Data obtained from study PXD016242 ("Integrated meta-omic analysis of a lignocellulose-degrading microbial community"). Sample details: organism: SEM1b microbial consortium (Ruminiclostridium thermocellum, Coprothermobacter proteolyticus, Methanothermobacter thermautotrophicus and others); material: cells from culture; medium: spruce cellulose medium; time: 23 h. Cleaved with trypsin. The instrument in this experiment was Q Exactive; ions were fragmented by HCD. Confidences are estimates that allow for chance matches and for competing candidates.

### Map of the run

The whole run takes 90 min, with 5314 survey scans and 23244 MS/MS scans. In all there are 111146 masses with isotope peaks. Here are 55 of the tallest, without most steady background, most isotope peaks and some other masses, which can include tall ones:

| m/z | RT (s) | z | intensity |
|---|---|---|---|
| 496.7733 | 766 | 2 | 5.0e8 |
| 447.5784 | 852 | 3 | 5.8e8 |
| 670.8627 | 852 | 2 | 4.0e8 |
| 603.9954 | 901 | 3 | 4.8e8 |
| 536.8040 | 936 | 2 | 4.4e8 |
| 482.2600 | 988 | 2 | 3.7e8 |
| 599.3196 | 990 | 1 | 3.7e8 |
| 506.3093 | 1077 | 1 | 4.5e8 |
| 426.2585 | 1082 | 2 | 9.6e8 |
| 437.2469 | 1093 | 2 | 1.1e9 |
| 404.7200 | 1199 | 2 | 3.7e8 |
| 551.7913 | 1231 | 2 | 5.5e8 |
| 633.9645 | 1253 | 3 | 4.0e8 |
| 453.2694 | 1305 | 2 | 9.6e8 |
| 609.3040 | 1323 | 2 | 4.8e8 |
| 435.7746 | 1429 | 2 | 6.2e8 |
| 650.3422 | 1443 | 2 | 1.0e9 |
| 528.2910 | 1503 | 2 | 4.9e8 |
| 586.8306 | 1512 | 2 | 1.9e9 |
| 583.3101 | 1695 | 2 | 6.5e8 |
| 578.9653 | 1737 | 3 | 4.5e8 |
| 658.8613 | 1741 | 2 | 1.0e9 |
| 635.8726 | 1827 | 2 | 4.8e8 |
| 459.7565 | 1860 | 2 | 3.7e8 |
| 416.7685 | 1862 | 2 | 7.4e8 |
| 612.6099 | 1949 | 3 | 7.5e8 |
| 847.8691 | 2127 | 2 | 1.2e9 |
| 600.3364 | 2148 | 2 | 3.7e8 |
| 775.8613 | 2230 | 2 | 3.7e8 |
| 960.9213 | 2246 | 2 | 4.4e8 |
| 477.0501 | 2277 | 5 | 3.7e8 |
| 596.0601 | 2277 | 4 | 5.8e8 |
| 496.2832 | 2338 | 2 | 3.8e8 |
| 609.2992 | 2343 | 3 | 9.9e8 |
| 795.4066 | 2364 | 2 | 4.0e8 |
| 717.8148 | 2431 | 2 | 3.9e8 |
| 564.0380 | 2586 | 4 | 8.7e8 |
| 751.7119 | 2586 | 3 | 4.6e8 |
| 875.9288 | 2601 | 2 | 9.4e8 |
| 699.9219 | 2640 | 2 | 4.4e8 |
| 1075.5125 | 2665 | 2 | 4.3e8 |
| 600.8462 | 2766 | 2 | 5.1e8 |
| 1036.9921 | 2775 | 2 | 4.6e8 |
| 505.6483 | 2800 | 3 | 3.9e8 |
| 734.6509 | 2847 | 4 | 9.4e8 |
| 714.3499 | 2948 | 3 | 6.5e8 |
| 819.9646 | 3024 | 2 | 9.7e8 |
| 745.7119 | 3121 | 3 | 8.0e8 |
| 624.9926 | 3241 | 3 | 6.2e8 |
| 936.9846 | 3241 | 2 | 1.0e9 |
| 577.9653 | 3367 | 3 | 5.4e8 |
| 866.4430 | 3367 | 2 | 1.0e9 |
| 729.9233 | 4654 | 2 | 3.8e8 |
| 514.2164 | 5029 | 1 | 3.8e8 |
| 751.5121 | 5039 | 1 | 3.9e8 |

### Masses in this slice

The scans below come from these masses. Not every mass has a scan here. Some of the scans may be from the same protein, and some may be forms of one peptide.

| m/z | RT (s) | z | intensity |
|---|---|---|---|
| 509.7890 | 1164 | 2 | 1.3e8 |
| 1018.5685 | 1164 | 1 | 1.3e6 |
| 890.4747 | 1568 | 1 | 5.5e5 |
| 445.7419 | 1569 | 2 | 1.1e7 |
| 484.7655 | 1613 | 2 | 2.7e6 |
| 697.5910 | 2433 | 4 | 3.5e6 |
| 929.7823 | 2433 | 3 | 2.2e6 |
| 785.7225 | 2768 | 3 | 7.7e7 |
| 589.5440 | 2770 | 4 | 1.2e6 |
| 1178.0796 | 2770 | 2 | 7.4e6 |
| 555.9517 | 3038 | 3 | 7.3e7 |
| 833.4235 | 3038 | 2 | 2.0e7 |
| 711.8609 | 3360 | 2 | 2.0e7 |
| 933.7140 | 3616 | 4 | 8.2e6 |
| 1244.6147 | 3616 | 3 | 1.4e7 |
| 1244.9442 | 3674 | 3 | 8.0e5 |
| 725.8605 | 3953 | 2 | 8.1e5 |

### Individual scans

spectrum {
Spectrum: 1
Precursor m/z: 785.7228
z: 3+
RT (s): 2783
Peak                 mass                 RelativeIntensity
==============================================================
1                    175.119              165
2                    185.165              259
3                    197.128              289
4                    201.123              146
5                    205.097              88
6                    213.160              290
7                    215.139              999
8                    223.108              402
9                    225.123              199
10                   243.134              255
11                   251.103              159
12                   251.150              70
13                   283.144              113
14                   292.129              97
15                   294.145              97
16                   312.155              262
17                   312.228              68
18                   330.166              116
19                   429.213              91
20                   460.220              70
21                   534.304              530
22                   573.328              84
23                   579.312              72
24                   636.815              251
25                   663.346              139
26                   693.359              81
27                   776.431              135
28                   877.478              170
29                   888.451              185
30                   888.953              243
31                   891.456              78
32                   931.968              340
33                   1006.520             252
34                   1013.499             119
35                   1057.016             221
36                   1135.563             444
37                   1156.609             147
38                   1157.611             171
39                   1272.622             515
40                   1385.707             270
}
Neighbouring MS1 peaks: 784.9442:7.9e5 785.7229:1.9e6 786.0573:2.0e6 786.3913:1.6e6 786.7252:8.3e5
Interpretation: ELSYSGFSVLHEETLEPVYR
Confidence: secure, 99%
Close rivals: nothing close
From: Aspartokinase (Cthe_1375, A3DF78, Acetivibrio thermocellus)
Fragment matches: a2 215.139, y4 534.304, y10 1272.622, y9 1135.563, SY-CO internal 223.108, y16++ 931.968, VL internal 213.160, PV internal 197.128, y11 1385.707, b3-H2O 312.155, VL-CO internal 185.165, b2 243.134, y8 1006.520, y10++ 636.815, y15++ isotope 888.953, y18++ 1057.016, b2-H2O 225.123, y15++ 888.451, y7 877.478, y1 175.119, SY internal 251.103, LS internal 201.123, y5 663.346, y6 776.431, y17++ 1013.499, b3 330.166, SGF internal 292.129, GF internal 205.097, y11++ 693.359, LH internal 251.150

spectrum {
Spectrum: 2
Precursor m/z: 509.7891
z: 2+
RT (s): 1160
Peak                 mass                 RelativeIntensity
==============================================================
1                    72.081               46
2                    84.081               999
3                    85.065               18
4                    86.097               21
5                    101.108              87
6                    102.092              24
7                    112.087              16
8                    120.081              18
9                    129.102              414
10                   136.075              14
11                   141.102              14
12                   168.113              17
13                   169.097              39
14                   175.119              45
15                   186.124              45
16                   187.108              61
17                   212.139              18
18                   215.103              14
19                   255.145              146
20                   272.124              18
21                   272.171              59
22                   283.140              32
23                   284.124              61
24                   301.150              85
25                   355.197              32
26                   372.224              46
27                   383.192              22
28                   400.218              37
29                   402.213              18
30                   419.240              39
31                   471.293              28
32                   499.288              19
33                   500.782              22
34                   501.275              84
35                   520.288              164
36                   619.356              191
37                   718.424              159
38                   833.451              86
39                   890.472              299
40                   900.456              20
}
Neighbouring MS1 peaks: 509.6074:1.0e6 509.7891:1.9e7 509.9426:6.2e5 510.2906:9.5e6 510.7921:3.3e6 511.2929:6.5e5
Interpretation: KGDVVTFPR
Confidence: secure, 99%
Close rivals: nothing close
From: Aspartokinase (Cthe_1375, A3DF78, Acetivibrio thermocellus)
Fragment matches: imm. K-NH3 84.081, y8 890.472, y5 619.356, y4 520.288, y6 718.424, y2-NH3 255.145, a1 101.108, y7 833.451, b3 301.150, prec-NH3++ 501.275, b3-NH3 284.124, DV-CO internal 187.108, y2 272.171, imm. V 72.081, a4 372.224, y1 175.119, b2 186.124, y3 419.240, b2-NH3 169.097, b4 400.218, b3-H2O 283.140, a5 471.293, b4-NH3 383.192, prec-H2O++ 500.782, b5 499.288, y3-NH3 402.213, GDV internal 272.124, imm. F 120.081, b2-H2O 168.113, imm. R-NH3 112.087, DV internal 215.103

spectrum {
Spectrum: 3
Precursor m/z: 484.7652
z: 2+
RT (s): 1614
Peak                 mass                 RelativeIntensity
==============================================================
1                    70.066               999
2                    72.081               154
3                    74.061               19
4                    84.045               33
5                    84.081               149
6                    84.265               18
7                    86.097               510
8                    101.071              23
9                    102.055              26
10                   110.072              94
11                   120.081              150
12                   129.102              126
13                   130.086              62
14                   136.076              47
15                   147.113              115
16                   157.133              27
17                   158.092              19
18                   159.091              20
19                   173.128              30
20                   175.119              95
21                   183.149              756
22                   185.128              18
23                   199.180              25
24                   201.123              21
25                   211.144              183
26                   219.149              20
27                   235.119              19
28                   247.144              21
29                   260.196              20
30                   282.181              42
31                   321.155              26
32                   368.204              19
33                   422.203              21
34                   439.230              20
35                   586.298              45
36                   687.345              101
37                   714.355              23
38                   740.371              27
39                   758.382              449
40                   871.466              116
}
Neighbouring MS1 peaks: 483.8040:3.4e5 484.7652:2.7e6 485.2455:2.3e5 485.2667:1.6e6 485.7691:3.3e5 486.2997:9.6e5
Interpretation: PIATFTYR
Confidence: secure, 99%
Close rivals: nothing close
From: Aspartokinase (Cthe_1375, A3DF78, Acetivibrio thermocellus)
Fragment matches: imm. P 70.066, a2 183.149, imm. L/I 86.097, y6 758.382, b2 211.144, imm. F 120.081, y7 871.466, y5 687.345, y1 175.119, imm. Y 136.076, y4 586.298, b3 282.181, IA-CO internal 157.133, y6-H2O 740.371, y2-NH3 321.155, y3-NH3 422.203, y3 439.230, y1-NH3 158.092, imm. T 74.061, IA internal 185.128

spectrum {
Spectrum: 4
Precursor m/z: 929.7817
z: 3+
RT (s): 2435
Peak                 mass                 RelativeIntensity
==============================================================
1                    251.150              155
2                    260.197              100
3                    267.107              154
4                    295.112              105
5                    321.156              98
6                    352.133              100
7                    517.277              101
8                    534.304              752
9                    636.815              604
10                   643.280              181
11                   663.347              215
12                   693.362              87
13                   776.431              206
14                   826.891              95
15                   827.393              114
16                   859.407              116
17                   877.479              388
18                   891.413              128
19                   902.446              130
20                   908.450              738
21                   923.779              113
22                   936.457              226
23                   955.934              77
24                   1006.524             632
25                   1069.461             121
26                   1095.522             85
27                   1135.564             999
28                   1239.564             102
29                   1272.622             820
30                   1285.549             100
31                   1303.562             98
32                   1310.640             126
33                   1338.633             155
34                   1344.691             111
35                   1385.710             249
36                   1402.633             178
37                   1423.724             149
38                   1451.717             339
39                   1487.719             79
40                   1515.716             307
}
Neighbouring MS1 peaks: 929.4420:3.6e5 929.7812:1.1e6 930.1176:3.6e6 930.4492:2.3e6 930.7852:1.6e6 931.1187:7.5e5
Against scan 1, this peptide measures about 432.18 Da heavier. The peaks in common include that scan's y6, y7, y8, y9, y10, y10++, y11 and y11++.
Interpretation: EM(+15.99)RELSYSGFSVLHEETLEPVYR
Confidence: probable, 90%
Close rivals: nothing close
From: Aspartokinase (Cthe_1375, A3DF78, Acetivibrio thermocellus)
Fragment matches: y9 1135.564, y10 1272.622, y4 534.304, prec-CH4SO+++ 908.450, y8 1006.524, y10++ 636.815, y7 877.479, b13-CH4SO 1451.717, b13 1515.716, y11 1385.710, y5 663.347, y6 776.431, b11-H2O++ 643.280, b12 1402.633, b12-CH4SO 1338.633, LH internal 251.150, HE internal 267.107, b15++ 891.413, b9 1069.461, b14++ isotope 827.393, prec-H2O+++ 923.779, b11-CH4SO 1239.564, y4-NH3 517.277, b11-H2O 1285.549, b11 1303.562, y2-NH3 321.156, b14++ 826.891, y11++ 693.362, a13 1487.719, b16++ 955.934

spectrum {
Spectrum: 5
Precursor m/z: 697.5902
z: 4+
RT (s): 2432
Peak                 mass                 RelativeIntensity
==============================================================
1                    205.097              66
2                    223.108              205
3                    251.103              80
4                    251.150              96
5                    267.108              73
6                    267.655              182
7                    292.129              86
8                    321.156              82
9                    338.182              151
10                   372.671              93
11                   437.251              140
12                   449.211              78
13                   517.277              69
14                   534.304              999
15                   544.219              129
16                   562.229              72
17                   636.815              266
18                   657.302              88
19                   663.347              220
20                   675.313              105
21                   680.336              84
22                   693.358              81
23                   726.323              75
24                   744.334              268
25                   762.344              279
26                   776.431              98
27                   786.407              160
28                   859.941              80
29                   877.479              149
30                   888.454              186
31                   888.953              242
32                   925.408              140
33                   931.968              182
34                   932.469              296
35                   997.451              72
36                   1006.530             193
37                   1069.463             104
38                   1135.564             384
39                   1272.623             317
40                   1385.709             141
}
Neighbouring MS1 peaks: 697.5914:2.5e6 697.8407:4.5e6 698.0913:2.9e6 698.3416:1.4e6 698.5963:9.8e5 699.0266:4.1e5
Same neutral mass as scan 4, in a different charge state and at about the same time. Recurring here: scan 4's y6, y7, y8, y9, y10, y10++, y11 and y11++.
Interpretation: EM(+15.99)RELSYSGFSVLHEETLEPVYR
Confidence: secure, 99%
Close rivals: nothing close
From: Aspartokinase (Cthe_1375, A3DF78, Acetivibrio thermocellus)
Fragment matches: y4 534.304, y9 1135.564, y10 1272.623, y16++ isotope 932.469, b6 762.344, b6-H2O 744.334, y10++ 636.815, y15++ isotope 888.953, y5 663.347, SY-CO internal 223.108, y8 1006.530, y15++ 888.454, y4++ 267.655, y16++ 931.968, y13++ 786.407, y2 338.182, y7 877.479, y11 1385.709, b7 925.408, y3 437.251, b4-H2O 544.219, b5 675.313, b9 1069.463, y6 776.431, LH internal 251.150, b6-H2O++ 372.671, b5-H2O 657.302, SGF internal 292.129, y2-NH3 321.156, y11++ 693.358, y14++ 859.941, SY internal 251.103, HE internal 267.108, b17-H2O++ 997.451, b4 562.229, y4-NH3 517.277, GF internal 205.097

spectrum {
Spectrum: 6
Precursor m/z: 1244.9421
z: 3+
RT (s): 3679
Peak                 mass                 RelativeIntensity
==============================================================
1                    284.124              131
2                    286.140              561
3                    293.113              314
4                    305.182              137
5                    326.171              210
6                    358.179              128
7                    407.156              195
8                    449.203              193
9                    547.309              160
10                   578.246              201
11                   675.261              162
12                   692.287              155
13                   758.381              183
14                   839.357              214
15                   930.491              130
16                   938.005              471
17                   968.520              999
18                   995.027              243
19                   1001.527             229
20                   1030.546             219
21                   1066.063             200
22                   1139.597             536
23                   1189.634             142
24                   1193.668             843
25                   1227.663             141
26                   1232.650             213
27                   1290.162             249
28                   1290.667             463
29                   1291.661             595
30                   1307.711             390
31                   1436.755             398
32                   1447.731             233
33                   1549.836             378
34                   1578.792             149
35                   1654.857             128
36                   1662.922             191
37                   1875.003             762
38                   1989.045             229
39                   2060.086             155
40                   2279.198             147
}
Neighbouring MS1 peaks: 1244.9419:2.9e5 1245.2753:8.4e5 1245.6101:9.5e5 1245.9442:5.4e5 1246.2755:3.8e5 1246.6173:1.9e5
Interpretation: ADVYENFTDVDSVFAANPN(+0.98)IIENPKPIATFTYR
Confidence: probable, 95%
Close rivals: nothing close
From: Aspartokinase (Cthe_1375, A3DF78, Acetivibrio thermocellus)
Fragment matches: y8 968.520, y10 1193.668, y16 1875.003, b3 286.140, y20++ 1139.597, y16++ 938.005, y23++ isotope 1290.667, y12 1436.755, y11 1307.711, y13 1549.836, YE internal 293.113, y23++ 1290.162, y17++ 995.027, y26++ 1447.731, y17 1989.045, y18++ 1030.546, b7 839.357, y22++ 1232.650, PN(+0.98)I internal 326.171, b5 578.246, y19++ 1066.063, YEN internal 407.156, b4 449.203, y14 1662.922, y6 758.381, b6-NH3 675.261, y18 2060.086, b6 692.287

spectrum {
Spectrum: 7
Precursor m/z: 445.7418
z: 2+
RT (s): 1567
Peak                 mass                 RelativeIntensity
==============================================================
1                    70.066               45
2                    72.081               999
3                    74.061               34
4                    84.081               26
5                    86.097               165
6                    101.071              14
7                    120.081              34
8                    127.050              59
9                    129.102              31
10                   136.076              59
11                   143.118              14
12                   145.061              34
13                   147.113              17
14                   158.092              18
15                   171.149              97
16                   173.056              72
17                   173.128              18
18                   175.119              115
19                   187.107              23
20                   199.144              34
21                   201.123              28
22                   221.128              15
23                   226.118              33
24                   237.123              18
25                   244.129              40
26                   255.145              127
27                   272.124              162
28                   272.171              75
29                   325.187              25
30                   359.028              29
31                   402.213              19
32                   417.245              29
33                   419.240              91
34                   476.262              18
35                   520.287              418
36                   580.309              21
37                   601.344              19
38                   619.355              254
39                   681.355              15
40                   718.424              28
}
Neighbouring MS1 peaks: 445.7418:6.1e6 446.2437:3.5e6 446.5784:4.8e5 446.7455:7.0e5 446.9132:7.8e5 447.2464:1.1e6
Against scan 2, the neutral mass is about 128.09 Da lighter. Shared peaks include that scan's y1, y2, y3, y4, y5 and y6. Shifted by that mass: scan 2's b3 to 173.056 (b2 here), b4 to 272.124 (b3 here).
Interpretation: GDVVTFPR
Confidence: secure, 99%
Close rivals: nothing close
From: Aspartokinase (Cthe_1375, A3DF78, Acetivibrio thermocellus)
Fragment matches: imm. V 72.081, y4 520.287, y5 619.355, b3 272.124, y2-NH3 255.145, y1 175.119, VV-CO internal 171.149, y3 419.240, y2 272.171, b2 173.056, imm. P 70.066, a3 244.129, a2 145.061, VV internal 199.144, imm. T 74.061, imm. F 120.081, VT internal 201.123, y6 718.424, y5-H2O 601.344, y3-NH3 402.213, VT-CO internal 173.128, y1-NH3 158.092

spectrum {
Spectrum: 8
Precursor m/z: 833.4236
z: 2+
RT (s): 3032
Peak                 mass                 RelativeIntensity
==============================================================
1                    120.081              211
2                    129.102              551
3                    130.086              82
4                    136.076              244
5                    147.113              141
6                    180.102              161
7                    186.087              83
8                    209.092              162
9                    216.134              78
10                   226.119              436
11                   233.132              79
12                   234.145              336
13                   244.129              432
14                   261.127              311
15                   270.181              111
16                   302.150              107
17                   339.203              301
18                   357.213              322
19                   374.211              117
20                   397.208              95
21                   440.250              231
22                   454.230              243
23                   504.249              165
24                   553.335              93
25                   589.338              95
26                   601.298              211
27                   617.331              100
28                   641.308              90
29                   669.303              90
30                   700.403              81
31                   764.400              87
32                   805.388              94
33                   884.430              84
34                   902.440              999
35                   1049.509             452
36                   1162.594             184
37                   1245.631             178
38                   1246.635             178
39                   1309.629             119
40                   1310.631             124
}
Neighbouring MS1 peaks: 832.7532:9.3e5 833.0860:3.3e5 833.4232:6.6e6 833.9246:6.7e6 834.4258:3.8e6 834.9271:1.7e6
Interpretation: DKIM(+15.99)IFPGFFGYSK
Confidence: secure, 99%
Close rivals: nothing close
From: Aspartokinase (Cthe_1375, A3DF78, Acetivibrio thermocellus)
Fragment matches: y8 902.440, y1-H2O 129.102, y9 1049.509, b2-H2O 226.119, b2 244.129, y2 234.145, b3 357.213, IM(+15.99) internal 261.127, b3-H2O 339.203, imm. Y 136.076, y4 454.230, b4-CH4SO 440.250, imm. F 120.081, y5 601.298, y10 1162.594, y11-CH4SO 1245.631, y11-CH4SO isotope 1246.635, b4 504.249, y1 147.113, y11 isotope 1310.631, y11 1309.629, IM(+15.99)I internal 374.211, FPG internal 302.150, b5 617.331, a5 589.338, y3 397.208, y7 805.388, b5-CH4SO 553.335, PGFFGY internal 669.303, b6 764.400, y8-H2O 884.430, y1-NH3 130.086, b6-CH4SO 700.403, IM(+15.99)-CO internal 233.132, a2 216.134

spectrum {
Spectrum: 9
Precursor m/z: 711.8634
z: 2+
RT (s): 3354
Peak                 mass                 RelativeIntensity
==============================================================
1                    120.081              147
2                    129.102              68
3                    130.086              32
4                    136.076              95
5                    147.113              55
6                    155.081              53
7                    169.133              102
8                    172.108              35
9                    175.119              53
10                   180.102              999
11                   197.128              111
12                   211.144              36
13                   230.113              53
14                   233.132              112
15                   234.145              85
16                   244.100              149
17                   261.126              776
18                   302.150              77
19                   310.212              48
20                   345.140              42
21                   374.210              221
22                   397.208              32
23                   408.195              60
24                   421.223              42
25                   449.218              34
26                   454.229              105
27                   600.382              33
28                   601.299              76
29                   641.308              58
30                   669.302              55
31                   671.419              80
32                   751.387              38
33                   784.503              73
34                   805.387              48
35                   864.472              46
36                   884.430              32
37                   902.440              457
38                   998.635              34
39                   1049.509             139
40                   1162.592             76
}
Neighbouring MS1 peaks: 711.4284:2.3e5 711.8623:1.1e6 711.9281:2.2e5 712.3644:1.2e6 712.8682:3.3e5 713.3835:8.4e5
Against scan 8, the neutral mass is about 243.12 Da lighter. Shared peaks include that scan's y2, y3, y4, y5, y7, y8, y9 and y10. Moved by the same mass: scan 8's b4 to 261.126 (b2 here), b5 to 374.210 (b3 here).
Interpretation: IM(+15.99)IFPGFFGYSK
Confidence: secure, 99%
Close rivals: nothing close
From: Aspartokinase (Cthe_1375, A3DF78, Acetivibrio thermocellus)
Fragment matches: b2 261.126, y8 902.440, b3 374.210, imm. F 120.081, y9 1049.509, a2 233.132, b2-CH4SO 197.128, y4 454.229, imm. Y 136.076, y2 234.145, FPG internal 302.150, y5 601.299, y10 1162.592, y1-H2O 129.102, M(+15.99)IF internal 408.195, y1 147.113, PGFFGY internal 669.302, PG internal 155.081, b3-CH4SO 310.212, y7 805.387, FPGF internal 449.218, y8-H2O 884.430, y1-NH3 130.086, y3 397.208

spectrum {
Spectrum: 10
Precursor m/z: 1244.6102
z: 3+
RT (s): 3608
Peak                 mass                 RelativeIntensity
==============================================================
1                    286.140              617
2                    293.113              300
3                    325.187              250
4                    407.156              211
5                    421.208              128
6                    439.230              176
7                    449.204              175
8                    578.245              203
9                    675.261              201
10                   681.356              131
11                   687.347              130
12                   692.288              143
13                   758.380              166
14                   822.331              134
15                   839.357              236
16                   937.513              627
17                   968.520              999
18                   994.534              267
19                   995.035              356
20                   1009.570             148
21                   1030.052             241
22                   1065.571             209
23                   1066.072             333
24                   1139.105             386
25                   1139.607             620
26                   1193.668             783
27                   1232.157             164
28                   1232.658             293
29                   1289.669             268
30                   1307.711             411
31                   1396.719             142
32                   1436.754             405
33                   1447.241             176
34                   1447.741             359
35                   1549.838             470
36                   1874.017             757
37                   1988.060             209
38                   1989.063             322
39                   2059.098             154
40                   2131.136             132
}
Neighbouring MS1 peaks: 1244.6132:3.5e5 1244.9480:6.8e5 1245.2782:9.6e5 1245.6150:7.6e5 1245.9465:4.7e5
Against scan 6, the neutral mass is about 1.00 Da lighter. The peaks in common include that scan's b6, b7, y6, y8, y10, y11, y12 and y13. Shifted by that mass, divided by the ion's charge: that scan's y16 to 1874.017, y16++ to 937.513, y17 to 1988.060, y17++ to 994.534, y18 to 2059.098.
Interpretation: ADVYENFTDVDSVFAANPNIIENPKPIATFTYR
Confidence: secure, 99%
Close rivals: nothing close
From: Aspartokinase (Cthe_1375, A3DF78, Acetivibrio thermocellus)
Fragment matches: y8 968.520, y10 1193.668, y16 1874.017, y16++ 937.513, y20++ isotope 1139.607, b3 286.140, y13 1549.838, y11 1307.711, y12 1436.754, y20++ 1139.105, y26++ isotope 1447.741, y17++ isotope 995.035, y19++ isotope 1066.072, y17 isotope 1989.063, YE internal 293.113, y22++ isotope 1232.658, y23++ 1289.669, y17++ 994.534, PNI internal 325.187, y18++ 1030.052, b7 839.357, YEN internal 407.156, y17 1988.060, y19++ 1065.571, b5 578.245, b6-NH3 675.261, y26++ 1447.241, y3 439.230, b4 449.204, y6 758.380, y22++ 1232.157, y18 2059.098, b6 692.288, y25++ 1396.719, b7-NH3 822.331, PNIIEN internal 681.356, y5 687.347, a4 421.208

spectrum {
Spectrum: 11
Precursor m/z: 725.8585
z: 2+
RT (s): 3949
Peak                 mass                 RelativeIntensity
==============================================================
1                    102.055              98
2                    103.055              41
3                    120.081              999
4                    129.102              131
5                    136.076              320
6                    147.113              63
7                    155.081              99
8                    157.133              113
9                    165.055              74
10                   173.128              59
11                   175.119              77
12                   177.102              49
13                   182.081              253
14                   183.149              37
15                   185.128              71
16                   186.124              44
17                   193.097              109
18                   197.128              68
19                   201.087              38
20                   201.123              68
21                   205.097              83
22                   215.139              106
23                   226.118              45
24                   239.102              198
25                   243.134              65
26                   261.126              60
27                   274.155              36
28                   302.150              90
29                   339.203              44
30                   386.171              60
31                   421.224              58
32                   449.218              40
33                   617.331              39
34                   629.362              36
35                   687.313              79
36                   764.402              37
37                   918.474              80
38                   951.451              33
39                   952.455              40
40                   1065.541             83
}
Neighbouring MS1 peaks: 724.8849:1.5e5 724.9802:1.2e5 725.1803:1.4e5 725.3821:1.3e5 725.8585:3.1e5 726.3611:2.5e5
Compared with scan 8, the neutral mass is about 215.13 Da lighter. The peaks in common include scan 8's b5 and b6. Shifted by that mass: scan 8's y3 to 182.081 (y1 here), y4 to 239.102 (y2 here), y5 to 386.171 (y3 here), y8 to 687.313 (y6 here).
Interpretation: DKIM(+15.99)IFPGFFGY
Confidence: secure, 99%
Close rivals: nothing close
From: Aspartokinase (Cthe_1375, A3DF78, Acetivibrio thermocellus)
Fragment matches: imm. F 120.081, imm. Y 136.076, y1 182.081, y2 239.102, PG internal 155.081, FPG internal 302.150, b9 1065.541, GF internal 205.097, b8 918.474, y6 687.313, y3 386.171, IM(+15.99) internal 261.126, GF-CO internal 177.102, b2-H2O 226.118, b3-H2O 339.203, FPGF internal 449.218, b5 617.331, b6 764.402

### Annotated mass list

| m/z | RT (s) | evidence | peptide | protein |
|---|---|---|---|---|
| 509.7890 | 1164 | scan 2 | KGDVVTFPR | Aspartokinase (A3DF78) |
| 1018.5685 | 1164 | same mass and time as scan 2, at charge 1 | KGDVVTFPR | Aspartokinase (A3DF78) |
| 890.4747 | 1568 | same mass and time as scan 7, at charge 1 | GDVVTFPR | Aspartokinase (A3DF78) |
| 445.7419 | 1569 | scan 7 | GDVVTFPR | Aspartokinase (A3DF78) |
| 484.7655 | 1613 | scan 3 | PIATFTYR | Aspartokinase (A3DF78) |
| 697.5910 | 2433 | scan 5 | EM(+15.99)RELSYSGFSVLHEETLEPVYR | Aspartokinase (A3DF78) |
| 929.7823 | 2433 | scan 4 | EM(+15.99)RELSYSGFSVLHEETLEPVYR | Aspartokinase (A3DF78) |
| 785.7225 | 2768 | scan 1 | ELSYSGFSVLHEETLEPVYR | Aspartokinase (A3DF78) |
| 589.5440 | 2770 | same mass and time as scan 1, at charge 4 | ELSYSGFSVLHEETLEPVYR | Aspartokinase (A3DF78) |
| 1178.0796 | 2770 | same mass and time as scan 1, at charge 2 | ELSYSGFSVLHEETLEPVYR | Aspartokinase (A3DF78) |
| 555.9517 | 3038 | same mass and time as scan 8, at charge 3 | DKIM(+15.99)IFPGFFGYSK | Aspartokinase (A3DF78) |
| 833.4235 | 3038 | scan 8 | DKIM(+15.99)IFPGFFGYSK | Aspartokinase (A3DF78) |
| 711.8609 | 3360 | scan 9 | IM(+15.99)IFPGFFGYSK | Aspartokinase (A3DF78) |
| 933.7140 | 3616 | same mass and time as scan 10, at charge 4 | ADVYENFTDVDSVFAANPNIIENPKPIATFTYR | Aspartokinase (A3DF78) |
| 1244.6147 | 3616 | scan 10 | ADVYENFTDVDSVFAANPNIIENPKPIATFTYR | Aspartokinase (A3DF78) |
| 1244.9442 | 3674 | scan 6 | ADVYENFTDVDSVFAANPN(+0.98)IIENPKPIATFTYR | Aspartokinase (A3DF78) |
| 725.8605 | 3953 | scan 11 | DKIM(+15.99)IFPGFFGY | Aspartokinase (A3DF78) |

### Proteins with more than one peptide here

- Scans 1, 2, 3, 4, 5, 6, 7, 8, 9, 10 and 11: 9 peptides of Aspartokinase (Cthe_1375, A3DF78, Acetivibrio thermocellus). These scans cover residues 174-196 and 212-267 of its 449 residues.